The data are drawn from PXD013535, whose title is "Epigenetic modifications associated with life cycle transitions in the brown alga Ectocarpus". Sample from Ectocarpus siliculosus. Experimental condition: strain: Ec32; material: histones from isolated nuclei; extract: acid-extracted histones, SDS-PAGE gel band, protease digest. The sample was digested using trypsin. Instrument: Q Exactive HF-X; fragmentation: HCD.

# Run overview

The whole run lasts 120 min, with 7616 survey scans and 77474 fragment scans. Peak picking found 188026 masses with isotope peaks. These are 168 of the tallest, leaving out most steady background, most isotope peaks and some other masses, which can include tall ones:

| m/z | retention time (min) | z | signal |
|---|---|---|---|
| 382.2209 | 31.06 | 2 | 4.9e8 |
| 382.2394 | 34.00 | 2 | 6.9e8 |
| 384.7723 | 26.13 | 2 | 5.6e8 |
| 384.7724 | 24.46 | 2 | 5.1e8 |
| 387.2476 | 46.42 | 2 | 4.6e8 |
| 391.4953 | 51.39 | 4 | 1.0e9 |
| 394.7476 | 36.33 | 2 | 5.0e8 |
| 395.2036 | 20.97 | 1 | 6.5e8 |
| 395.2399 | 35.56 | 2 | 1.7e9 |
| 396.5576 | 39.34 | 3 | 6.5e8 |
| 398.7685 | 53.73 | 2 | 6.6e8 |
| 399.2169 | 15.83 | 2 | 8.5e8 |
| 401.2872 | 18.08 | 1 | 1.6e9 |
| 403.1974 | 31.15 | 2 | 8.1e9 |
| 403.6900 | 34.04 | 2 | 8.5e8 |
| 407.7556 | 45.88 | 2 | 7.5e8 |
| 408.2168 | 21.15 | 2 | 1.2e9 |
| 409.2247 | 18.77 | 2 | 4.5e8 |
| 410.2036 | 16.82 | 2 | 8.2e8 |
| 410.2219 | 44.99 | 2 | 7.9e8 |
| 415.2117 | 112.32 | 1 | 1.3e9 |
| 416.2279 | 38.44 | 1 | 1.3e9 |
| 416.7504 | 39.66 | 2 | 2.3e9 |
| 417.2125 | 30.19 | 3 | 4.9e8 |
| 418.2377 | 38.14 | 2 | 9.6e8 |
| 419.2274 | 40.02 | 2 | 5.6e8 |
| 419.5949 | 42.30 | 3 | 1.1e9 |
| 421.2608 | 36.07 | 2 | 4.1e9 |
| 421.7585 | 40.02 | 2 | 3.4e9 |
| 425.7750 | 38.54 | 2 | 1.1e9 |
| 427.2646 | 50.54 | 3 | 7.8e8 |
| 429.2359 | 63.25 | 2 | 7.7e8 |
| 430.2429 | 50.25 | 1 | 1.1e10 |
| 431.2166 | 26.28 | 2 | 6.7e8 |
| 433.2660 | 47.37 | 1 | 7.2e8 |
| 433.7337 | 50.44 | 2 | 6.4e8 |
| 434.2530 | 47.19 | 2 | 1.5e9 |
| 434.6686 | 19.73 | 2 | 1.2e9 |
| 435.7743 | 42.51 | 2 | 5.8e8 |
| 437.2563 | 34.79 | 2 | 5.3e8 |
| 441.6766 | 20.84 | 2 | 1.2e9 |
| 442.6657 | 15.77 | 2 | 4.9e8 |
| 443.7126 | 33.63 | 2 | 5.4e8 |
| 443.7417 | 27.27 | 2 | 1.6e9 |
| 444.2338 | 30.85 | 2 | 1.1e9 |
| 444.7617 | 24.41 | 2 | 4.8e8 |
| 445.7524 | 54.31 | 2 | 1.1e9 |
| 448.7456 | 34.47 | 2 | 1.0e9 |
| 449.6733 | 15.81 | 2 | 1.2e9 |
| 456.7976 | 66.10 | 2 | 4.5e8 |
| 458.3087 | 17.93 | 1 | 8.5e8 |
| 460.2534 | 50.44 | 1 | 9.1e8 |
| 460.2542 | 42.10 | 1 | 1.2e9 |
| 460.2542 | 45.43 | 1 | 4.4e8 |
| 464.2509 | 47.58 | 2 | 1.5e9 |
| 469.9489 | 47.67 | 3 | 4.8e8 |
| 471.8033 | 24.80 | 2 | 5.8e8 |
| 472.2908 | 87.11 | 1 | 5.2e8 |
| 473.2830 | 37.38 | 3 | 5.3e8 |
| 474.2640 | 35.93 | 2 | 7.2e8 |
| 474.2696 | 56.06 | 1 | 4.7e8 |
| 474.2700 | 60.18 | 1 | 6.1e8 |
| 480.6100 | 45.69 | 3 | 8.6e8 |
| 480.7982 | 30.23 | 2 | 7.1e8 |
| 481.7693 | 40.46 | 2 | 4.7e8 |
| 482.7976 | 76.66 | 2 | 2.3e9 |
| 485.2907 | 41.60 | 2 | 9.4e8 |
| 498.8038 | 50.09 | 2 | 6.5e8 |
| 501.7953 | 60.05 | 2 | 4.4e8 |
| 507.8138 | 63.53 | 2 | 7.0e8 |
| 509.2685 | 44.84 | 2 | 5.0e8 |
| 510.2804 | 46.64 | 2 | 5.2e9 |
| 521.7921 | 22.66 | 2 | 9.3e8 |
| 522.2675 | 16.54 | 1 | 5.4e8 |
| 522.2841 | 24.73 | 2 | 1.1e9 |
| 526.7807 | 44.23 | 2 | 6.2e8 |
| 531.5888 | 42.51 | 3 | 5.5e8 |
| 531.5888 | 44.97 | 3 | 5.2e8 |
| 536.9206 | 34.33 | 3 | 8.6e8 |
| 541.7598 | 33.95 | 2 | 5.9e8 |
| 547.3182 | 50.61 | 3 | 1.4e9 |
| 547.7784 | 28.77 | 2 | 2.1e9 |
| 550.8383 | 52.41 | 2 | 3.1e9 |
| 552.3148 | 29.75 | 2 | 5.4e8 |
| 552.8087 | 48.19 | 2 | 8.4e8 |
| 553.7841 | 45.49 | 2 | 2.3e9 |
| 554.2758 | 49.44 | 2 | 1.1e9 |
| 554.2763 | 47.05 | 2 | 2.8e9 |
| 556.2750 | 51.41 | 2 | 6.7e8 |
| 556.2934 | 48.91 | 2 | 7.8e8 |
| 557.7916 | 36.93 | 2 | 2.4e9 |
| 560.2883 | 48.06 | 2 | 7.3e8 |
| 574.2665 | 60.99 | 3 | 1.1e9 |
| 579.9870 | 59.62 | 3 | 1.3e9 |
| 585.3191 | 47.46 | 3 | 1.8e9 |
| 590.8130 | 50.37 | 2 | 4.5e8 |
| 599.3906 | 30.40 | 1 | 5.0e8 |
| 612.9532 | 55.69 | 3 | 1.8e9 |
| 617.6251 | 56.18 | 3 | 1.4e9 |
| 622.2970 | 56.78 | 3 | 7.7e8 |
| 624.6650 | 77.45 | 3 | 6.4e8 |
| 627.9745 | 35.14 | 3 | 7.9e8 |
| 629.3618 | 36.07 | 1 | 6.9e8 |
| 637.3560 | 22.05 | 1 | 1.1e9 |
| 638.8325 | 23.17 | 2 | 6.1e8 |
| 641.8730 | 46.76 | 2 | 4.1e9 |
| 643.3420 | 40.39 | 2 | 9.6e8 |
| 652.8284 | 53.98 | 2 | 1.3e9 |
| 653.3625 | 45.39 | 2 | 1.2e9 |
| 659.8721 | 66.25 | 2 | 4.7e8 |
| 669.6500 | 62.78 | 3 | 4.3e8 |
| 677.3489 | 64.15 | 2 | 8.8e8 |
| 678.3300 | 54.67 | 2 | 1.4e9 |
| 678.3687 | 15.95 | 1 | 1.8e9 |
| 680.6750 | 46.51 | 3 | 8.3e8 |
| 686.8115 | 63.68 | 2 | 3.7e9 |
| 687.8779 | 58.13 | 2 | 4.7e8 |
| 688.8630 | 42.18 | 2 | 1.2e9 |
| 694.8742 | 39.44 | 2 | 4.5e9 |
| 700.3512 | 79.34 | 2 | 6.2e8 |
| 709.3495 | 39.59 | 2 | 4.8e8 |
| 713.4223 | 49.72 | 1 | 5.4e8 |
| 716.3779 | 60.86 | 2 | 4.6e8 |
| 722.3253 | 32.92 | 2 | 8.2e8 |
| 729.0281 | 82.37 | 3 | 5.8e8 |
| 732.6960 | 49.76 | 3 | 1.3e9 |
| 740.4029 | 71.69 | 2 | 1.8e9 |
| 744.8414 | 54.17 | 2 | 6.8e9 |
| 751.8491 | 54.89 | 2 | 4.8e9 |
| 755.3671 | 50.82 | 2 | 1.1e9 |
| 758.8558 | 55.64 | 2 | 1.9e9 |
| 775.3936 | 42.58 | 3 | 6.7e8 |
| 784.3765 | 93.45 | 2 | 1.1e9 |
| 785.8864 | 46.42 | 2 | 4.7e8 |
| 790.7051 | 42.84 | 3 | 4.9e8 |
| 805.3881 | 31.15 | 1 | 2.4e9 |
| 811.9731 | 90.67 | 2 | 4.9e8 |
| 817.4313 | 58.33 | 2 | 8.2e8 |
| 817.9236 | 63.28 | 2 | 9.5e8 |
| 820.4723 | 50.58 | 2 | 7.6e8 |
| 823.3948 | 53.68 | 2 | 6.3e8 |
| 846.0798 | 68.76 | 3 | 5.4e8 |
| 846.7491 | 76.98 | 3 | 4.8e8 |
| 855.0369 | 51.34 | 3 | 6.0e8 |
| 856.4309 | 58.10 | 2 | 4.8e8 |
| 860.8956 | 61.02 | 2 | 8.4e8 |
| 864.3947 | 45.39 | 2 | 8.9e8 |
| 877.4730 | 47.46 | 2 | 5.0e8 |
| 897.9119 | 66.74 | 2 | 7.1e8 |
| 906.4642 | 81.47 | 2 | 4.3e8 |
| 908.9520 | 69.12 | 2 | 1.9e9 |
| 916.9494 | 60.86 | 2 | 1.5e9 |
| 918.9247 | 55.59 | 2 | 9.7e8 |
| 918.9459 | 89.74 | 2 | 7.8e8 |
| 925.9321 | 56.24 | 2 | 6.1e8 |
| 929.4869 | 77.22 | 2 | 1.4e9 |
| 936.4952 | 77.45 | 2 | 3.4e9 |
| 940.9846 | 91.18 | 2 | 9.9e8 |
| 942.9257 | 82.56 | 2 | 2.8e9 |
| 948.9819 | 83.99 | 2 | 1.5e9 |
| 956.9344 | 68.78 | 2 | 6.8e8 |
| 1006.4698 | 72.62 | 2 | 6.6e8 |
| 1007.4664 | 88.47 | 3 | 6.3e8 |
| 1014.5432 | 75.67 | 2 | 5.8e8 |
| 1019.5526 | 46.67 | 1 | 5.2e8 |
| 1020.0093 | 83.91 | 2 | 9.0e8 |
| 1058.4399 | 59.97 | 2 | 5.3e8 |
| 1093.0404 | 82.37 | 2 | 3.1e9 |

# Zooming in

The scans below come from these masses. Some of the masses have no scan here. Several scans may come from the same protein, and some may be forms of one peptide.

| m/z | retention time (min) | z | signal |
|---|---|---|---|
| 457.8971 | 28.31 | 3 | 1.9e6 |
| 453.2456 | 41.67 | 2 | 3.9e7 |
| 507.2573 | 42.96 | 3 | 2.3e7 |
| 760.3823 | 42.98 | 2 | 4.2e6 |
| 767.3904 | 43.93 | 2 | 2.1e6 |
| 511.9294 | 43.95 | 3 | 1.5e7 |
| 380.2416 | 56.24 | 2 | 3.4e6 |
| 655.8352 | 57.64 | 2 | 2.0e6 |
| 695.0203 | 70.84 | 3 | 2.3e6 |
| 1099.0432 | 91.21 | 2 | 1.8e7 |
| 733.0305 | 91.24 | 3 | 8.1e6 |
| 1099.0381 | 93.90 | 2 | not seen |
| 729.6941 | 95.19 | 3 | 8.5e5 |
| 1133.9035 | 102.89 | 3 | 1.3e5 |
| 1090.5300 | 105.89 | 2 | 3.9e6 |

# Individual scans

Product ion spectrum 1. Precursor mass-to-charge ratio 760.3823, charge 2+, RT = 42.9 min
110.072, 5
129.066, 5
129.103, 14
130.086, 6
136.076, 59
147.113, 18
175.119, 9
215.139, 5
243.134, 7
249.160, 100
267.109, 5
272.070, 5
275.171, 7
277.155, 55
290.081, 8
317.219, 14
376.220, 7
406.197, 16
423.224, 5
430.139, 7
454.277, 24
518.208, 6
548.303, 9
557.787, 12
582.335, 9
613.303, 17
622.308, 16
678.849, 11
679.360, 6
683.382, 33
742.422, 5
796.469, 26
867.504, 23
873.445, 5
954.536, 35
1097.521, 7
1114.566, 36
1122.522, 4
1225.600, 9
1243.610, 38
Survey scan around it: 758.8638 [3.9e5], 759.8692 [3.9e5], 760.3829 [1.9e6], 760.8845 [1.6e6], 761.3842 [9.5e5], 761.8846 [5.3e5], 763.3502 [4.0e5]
Fragment assignments:
147.113 y1
317.219 y3
454.277 y4
582.335 y5
683.382 y6
796.469 y7
867.504 y8
954.536 y9
1114.566 y10
557.787 y10++
1243.610 y11
622.308 y11++
678.849 y12++
277.155 b2
406.197 b3
129.103 y1-H2O
130.086 y1-NH3
1225.600 y11-H2O
613.303 y11-H2O++
249.160 a2
215.139 int. LT
243.134 int. LE
272.070 int. EC(+57.02)-H2O
290.081 int. EC(+57.02)
110.072 Imm-H
136.076 Imm-Y
Sequences that fit:
1. YLEC(+57.02)SALTQHGLK	99%

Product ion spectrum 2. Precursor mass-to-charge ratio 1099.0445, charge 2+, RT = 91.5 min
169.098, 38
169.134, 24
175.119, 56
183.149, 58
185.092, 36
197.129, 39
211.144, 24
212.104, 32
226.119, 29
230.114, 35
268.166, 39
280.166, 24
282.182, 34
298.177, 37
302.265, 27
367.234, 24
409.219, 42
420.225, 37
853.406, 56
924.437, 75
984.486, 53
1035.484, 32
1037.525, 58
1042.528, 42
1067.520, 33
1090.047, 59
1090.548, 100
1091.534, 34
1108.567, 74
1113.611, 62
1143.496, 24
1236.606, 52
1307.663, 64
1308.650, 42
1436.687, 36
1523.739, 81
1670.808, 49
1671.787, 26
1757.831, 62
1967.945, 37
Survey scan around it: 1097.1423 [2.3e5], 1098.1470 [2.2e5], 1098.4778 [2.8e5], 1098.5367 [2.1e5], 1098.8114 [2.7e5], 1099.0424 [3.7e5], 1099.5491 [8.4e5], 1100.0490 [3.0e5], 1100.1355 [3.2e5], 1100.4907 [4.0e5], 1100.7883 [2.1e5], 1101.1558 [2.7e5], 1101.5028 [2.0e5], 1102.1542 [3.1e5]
Fragment assignments:
175.119 y1
409.219 y3
853.406 y7
924.437 y8
1037.525 y9
1108.567 y10
1236.606 y11
1307.663 y12
1436.687 y13
1523.739 y14
1670.808 y15
1757.831 y16
1967.945 y18
984.486 y18++
230.114 b2
1091.534 y10-NH3
212.104 b2-H2O
1090.047 p-H2O++
1090.548 p-NH3++
183.149 int. PI-CO
211.144 int. PI
280.166 int. PIS-H2O
298.177 int. PIS
Sequences that fit:
1. QTPISFSEAQALASELDAYR	99%

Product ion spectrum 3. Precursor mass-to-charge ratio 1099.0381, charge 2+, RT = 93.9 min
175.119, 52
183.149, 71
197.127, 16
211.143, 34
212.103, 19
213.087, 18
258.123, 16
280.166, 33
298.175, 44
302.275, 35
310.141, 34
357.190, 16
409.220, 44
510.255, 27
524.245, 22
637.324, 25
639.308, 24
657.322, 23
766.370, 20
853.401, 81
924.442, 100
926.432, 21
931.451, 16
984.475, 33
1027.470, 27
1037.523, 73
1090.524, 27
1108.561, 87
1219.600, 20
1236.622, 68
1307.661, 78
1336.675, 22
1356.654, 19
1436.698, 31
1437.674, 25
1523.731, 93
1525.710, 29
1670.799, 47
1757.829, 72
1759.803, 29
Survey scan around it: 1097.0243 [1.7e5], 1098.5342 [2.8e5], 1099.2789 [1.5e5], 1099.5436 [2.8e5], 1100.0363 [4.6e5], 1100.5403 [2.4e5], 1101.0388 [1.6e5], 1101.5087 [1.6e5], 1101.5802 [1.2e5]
Same precursor as scan 2, but 2 min later. The peaks in common include scan 2's y9, y10, y11, y12, y13, y14, y15 and y16.
Fragment assignments:
175.119 y1
409.220 y3
524.245 y4
637.324 y5
766.370 y6
853.401 y7
924.442 y8
1037.523 y9
1108.561 y10
1236.622 y11
1307.661 y12
1436.698 y13
1523.731 y14
1670.799 y15
1757.829 y16
1219.600 y11-NH3
212.103 b2-H2O
213.087 b2-NH3
310.141 b3-NH3
510.255 b5-NH3
657.322 b6-NH3
1090.524 p-NH3++
183.149 int. PI-CO
211.143 int. PI
280.166 int. PIS-H2O
298.175 int. PIS
Sequences that fit:
1. QTPISFSEAQALASELDAYR	99%

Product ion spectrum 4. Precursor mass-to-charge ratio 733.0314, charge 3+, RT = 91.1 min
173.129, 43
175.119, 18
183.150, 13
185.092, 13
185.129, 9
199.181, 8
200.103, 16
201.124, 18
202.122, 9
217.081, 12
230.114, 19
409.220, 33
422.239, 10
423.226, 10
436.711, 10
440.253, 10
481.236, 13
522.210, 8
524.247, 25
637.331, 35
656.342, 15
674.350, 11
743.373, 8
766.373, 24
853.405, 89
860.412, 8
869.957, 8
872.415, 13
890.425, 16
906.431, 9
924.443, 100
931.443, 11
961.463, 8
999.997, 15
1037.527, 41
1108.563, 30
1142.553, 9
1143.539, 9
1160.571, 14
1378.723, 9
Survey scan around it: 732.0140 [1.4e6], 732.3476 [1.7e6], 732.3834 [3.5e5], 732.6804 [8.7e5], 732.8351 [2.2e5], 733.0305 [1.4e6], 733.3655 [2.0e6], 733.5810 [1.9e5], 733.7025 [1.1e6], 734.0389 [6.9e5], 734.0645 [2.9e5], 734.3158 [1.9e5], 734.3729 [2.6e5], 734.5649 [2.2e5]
Same neutral mass as scan 2, in a different charge state and at about the same time. Shared peaks include that scan's b2, y1, y3, y7, y8, y9 and y10.
Fragment assignments:
175.119 y1
409.220 y3
524.247 y4
637.331 y5
766.373 y6
853.405 y7
924.443 y8
1037.527 y9
1108.563 y10
230.114 b2
440.253 b4
674.350 b6
890.425 b8
961.463 b9
906.431 y8-H2O
422.239 b4-H2O
423.226 b4-NH3
656.342 b6-H2O
743.373 b7-H2O
872.415 b8-H2O
1142.553 b11-H2O
1143.539 b11-NH3
173.129 int. IS-CO
185.129 int. AL
200.103 int. AQ
201.124 int. IS
217.081 int. SE
Sequences that fit:
1. QTPISFSEAQALASELDAYR	99%

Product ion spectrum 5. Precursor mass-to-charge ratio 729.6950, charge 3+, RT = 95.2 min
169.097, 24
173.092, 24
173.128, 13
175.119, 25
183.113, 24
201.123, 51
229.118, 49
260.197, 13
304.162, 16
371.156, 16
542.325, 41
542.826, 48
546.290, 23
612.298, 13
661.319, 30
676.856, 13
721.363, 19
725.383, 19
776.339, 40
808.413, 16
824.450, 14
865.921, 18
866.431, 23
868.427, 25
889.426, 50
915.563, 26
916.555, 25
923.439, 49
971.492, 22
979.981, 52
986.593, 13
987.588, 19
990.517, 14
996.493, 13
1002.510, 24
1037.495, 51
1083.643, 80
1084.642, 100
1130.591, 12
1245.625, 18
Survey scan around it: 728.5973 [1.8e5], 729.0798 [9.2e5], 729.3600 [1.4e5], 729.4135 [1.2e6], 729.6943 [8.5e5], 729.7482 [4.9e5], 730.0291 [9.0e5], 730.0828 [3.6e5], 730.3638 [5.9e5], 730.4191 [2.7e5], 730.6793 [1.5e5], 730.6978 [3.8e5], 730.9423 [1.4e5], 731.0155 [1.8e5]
Fragment assignments:
175.119 y1
304.162 y2
546.290 y4
661.319 y5
776.339 y6
889.426 y7
1002.510 y8
1245.625 y10
808.413 y13++
865.921 y14++
923.439 y15++
979.981 y16++
1037.495 y17++
229.118 b2
201.123 a2
Sequences that fit:
1. LDLDDEQLDKILDDLEER	99%

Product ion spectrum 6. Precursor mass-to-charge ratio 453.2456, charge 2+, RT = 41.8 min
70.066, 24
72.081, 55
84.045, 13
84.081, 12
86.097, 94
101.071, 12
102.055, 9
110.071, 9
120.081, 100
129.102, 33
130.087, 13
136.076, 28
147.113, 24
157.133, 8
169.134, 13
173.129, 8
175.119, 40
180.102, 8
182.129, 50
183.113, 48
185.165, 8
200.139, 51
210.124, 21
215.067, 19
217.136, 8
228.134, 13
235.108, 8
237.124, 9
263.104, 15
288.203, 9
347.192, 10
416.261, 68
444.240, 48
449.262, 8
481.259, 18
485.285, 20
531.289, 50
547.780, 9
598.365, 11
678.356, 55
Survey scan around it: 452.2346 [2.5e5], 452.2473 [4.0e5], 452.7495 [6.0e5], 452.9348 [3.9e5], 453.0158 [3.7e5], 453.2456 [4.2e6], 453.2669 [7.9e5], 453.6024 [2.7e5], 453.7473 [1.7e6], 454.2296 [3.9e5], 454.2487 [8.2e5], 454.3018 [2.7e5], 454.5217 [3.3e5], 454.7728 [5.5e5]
Fragment assignments:
175.119 y1
288.203 y2
416.261 y4
531.289 y5
678.356 y6
228.134 b2
210.124 b2-H2O
101.071 a1
200.139 a2
444.240 p-H2O++
235.108 int. FD-CO
263.104 int. FD
72.081 Imm-V
84.045 Imm-Q-NH3
86.097 Imm-L/I
120.081 Imm-F
Sequences that fit:
1. QVFDGAIR	99%

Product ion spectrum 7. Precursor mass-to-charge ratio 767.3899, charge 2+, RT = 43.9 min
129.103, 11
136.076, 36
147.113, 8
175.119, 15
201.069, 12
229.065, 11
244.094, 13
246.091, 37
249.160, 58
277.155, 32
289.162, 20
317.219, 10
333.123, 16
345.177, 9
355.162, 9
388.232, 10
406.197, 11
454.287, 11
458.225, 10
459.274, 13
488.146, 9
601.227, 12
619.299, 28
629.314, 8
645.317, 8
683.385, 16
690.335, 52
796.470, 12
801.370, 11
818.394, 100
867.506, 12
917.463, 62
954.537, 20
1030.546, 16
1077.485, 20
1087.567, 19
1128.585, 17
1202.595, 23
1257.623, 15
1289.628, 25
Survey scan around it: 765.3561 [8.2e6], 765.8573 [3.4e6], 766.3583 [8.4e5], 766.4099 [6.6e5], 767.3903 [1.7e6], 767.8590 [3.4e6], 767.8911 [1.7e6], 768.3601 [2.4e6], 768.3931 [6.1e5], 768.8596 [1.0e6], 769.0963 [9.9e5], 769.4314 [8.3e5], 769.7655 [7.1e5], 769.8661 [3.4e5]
Compared with scan 1, the neutral mass is about 14.02 Da heavier. The peaks in common include that scan's b2, b3, y1, y3, y6, y7, y8 and y9. Moved by the same mass, divided by the ion's charge: scan 1's y10 to 1128.585, y11 to 1257.623, y11++ to 629.314.
Fragment assignments:
147.113 y1
317.219 y3
683.385 y6
796.470 y7
867.506 y8
954.537 y9
1128.585 y10
1257.623 y11
629.314 y11++
277.155 b2
406.197 b3
129.103 y1-H2O
249.160 a2
333.123 int. C(+71.04)SA
136.076 Imm-Y
Sequences that fit:
1. YLEC(+71.04)SALTQHGLK	90%

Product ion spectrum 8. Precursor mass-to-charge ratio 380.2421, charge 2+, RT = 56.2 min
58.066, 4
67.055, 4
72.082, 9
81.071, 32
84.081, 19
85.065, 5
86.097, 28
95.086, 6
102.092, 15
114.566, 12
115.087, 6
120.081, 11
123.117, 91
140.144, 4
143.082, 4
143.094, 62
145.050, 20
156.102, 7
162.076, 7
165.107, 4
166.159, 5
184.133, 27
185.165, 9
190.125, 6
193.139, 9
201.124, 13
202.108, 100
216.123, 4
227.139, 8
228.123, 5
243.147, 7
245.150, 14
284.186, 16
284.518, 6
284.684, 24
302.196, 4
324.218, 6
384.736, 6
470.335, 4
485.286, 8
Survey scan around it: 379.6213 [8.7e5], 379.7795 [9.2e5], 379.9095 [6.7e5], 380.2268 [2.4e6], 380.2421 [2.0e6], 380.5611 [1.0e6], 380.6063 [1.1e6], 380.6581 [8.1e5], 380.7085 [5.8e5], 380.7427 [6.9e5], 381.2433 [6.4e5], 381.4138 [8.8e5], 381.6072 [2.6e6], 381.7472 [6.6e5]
Fragment assignments: none
Sequences that fit: not identified

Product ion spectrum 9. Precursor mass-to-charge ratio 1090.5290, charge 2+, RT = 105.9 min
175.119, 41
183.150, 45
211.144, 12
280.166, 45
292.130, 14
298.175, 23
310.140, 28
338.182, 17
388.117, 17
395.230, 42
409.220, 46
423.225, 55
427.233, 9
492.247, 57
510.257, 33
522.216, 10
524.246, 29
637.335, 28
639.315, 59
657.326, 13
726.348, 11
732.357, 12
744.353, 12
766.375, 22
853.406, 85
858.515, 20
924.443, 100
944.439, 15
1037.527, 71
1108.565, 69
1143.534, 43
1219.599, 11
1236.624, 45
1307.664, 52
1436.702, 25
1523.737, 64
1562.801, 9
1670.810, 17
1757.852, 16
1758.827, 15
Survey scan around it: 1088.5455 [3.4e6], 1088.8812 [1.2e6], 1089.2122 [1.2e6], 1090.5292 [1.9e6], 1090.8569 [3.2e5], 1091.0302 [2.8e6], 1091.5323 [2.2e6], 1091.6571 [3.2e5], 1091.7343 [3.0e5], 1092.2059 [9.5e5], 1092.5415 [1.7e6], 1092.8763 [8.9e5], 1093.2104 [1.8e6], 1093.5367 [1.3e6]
Against scan 3, the neutral mass is about 17.02 Da lighter. The peaks in common include scan 3's y9, y10, y11, y12, y13, y14, y15 and y16.
Fragment assignments:
175.119 y1
338.182 y2
409.220 y3
524.246 y4
637.335 y5
766.375 y6
853.406 y7
924.443 y8
1037.527 y9
1108.565 y10
1236.624 y11
1307.664 y12
1436.702 y13
1523.737 y14
1670.810 y15
1757.852 y16
310.140 b3
423.225 b4
510.257 b5
657.326 b6
744.353 b7
944.439 b9
1143.534 b11
1219.599 y11-NH3
292.130 b3-H2O
492.247 b5-H2O
639.315 b6-H2O
726.348 b7-H2O
395.230 a4
183.150 int. PI-CO
211.144 int. PI
280.166 int. PIS-H2O
298.175 int. PIS
Sequences that fit:
1. (-17.03)-QTPISFSEAQALASELDAYR	99%

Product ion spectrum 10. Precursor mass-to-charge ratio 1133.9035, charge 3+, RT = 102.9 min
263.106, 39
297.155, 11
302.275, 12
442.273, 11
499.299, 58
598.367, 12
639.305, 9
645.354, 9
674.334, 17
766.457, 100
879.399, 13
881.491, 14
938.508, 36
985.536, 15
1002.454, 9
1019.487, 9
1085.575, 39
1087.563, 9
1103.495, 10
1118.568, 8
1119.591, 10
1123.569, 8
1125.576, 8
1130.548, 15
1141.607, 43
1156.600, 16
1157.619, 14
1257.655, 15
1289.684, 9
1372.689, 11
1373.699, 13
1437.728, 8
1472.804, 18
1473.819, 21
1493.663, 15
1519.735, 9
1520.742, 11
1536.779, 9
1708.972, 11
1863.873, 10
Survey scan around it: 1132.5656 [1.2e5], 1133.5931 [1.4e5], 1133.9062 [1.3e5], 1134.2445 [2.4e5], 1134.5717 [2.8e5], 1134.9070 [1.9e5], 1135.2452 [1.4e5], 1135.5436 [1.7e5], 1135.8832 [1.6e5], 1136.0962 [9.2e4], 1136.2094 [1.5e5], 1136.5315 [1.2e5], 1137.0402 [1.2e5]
Fragment assignments:
442.273 y4
499.299 y5
598.367 y6
766.457 y8
881.491 y9
938.508 y10
1085.575 y11
1156.600 y12
1257.655 y13
1372.689 y14
1519.735 y15
1863.873 y19
674.334 b6
985.536 b9
1141.607 b11
297.155 int. PGAA
1373.699 y14 iso1
1520.742 y15 iso1
Sequences that fit:
1. AVGWLM(+15.99)PTLGVPGAAVGGETFDTAFGDPAVGPVAR	90%

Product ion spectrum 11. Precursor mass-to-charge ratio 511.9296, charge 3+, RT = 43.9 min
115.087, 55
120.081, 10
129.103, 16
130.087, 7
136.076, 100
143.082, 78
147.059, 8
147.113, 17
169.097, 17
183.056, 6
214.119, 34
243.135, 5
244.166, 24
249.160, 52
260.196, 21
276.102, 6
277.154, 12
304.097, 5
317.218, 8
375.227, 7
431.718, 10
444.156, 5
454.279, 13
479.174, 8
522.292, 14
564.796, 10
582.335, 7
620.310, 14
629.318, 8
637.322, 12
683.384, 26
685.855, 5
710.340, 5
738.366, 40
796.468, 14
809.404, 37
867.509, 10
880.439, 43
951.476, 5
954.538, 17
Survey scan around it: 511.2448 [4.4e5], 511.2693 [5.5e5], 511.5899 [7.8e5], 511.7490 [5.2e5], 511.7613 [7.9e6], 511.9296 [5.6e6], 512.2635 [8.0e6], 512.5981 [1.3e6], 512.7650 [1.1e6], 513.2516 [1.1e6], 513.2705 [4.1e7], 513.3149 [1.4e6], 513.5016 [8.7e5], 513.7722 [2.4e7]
The same neutral mass as scan 7, at another charge and at about the same time. Recurring here: scan 7's b2, y1, y3, y6, y7, y8, y9 and y11++.
Fragment assignments:
147.113 y1
260.196 y2
317.218 y3
454.279 y4
582.335 y5
683.384 y6
796.468 y7
867.509 y8
954.538 y9
564.796 y10++
629.318 y11++
685.855 y12++
277.154 b2
129.103 y1-H2O
130.087 y1-NH3
620.310 y11-H2O++
249.160 a2
243.135 int. LE
276.102 int. EC(+71.04)-CO
304.097 int. EC(+71.04)
136.076 Imm-Y
Sequences that fit:
1. YLEC(+71.04)SALTQHGLK	90%

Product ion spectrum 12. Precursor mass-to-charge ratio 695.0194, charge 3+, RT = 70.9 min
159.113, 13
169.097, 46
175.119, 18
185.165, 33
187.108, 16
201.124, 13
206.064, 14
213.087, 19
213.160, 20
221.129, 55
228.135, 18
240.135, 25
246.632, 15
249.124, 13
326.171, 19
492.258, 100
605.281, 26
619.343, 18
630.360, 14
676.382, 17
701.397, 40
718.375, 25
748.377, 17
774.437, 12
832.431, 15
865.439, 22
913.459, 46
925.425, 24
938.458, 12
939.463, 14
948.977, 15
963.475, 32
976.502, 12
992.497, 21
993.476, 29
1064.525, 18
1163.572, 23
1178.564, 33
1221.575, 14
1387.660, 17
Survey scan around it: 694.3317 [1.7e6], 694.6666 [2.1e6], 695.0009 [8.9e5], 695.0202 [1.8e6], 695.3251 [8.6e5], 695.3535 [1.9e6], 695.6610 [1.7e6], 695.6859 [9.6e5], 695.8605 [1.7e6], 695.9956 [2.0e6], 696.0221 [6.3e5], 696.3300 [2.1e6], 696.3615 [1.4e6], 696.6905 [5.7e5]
Fragment assignments:
175.119 y1
492.258 y4
246.632 y4++
676.382 y6
1163.572 y11
1387.660 y13
913.459 y17++
948.977 y18++
992.497 y19++
187.108 b2
169.097 b2-H2O
240.135 b3-H2O
159.113 a2
201.124 int. IS
213.087 int. PD
326.171 int. PDL
Sequences that fit:
1. VSAPDLISHGLSDDAIPGYR	90%

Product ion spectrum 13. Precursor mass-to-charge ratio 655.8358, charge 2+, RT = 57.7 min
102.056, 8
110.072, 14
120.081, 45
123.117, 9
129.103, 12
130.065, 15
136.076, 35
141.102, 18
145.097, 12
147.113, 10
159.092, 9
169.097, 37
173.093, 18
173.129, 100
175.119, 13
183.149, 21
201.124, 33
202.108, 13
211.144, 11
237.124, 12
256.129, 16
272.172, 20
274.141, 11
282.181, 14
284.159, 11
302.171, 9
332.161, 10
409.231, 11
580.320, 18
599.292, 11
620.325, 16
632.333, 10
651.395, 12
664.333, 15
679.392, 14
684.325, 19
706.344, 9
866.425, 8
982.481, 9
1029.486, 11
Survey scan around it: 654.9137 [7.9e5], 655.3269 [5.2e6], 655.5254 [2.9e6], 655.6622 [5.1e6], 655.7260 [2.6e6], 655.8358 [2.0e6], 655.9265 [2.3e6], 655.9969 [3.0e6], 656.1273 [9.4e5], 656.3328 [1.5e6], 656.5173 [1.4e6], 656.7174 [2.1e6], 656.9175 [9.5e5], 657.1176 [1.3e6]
Fragment assignments:
147.113 y1
866.425 y8
1029.486 y9
599.292 y11++
211.144 b2
282.181 b3
129.103 y1-H2O
183.149 a2
332.161 int. PAY
102.056 Imm-E
120.081 Imm-F
136.076 Imm-Y
Sequences that fit:
1. IPAYFASVEGEK	90%

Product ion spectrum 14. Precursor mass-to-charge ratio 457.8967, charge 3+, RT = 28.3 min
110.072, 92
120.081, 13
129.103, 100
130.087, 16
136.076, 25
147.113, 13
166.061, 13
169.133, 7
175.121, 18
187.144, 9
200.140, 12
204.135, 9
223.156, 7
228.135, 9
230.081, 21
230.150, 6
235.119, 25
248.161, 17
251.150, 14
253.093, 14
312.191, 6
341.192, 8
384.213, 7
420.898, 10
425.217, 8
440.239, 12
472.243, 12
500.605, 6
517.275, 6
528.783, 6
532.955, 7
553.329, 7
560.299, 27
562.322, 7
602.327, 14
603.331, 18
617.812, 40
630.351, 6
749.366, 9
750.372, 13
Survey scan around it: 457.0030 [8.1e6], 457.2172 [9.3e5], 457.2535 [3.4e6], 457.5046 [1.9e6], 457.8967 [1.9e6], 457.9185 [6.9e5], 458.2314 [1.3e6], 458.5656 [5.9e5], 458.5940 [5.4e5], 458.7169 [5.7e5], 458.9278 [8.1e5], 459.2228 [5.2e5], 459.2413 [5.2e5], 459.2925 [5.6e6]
Fragment assignments:
175.121 y1
560.299 y9++
617.812 y10++
253.093 b2
110.072 Imm-H
120.081 Imm-F
Sequences that fit:
1. HDLGREEFVNR	90%

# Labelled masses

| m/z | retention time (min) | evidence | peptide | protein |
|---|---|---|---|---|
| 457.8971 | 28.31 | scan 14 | HDLGREEFVNR | valine--tRNA ligase (D8LT18) |
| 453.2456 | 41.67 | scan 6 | QVFDGAIR | RAC |
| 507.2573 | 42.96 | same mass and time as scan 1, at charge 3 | YLEC(+57.02)SALTQHGLK | RAC |
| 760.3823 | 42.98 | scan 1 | YLEC(+57.02)SALTQHGLK | RAC |
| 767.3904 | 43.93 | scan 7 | YLEC(+71.04)SALTQHGLK | RAC |
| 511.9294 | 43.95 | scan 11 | YLEC(+71.04)SALTQHGLK | RAC |
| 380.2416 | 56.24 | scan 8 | no label | - |
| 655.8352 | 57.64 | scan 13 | IPAYFASVEGEK | valine--tRNA ligase (D8LT18) |
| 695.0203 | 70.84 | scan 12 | VSAPDLISHGLSDDAIPGYR | Alpha/beta fold family hydrolase (D7FHI2) |
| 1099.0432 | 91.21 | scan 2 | QTPISFSEAQALASELDAYR | RAC |
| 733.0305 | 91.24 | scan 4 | QTPISFSEAQALASELDAYR | RAC |
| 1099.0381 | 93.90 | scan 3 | QTPISFSEAQALASELDAYR | RAC |
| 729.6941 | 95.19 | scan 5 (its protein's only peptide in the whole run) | LDLDDEQLDKILDDLEER | Uncharacterized protein (D7G5D7) (rests on one peptide) |
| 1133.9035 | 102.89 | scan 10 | AVGWLM(+15.99)PTLGVPGAAVGGETFDTAFGDPAVGPVAR | Alpha/beta fold family hydrolase (D7FHI2) |
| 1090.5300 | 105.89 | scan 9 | (-17.03)-QTPISFSEAQALASELDAYR | RAC |

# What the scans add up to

- Scans 1, 2, 3, 4, 6, 7, 9 and 11: 3 peptides of RAC, RHO family GTPase (RAC, D8LIW3). These scans cover residues 134-174 of its 196 residues.
- Scans 10 and 12: 2 peptides of Alpha/beta fold family hydrolase (Esi_0108_0065, D7FHI2). These scans cover residues 90-109 and 196-230 of its 333 residues.
- Scans 13 and 14: 2 peptides of valine--tRNA ligase (Esi_0078_0096, D8LT18). These scans cover residues 229-239 and 558-569 of its 1072 residues.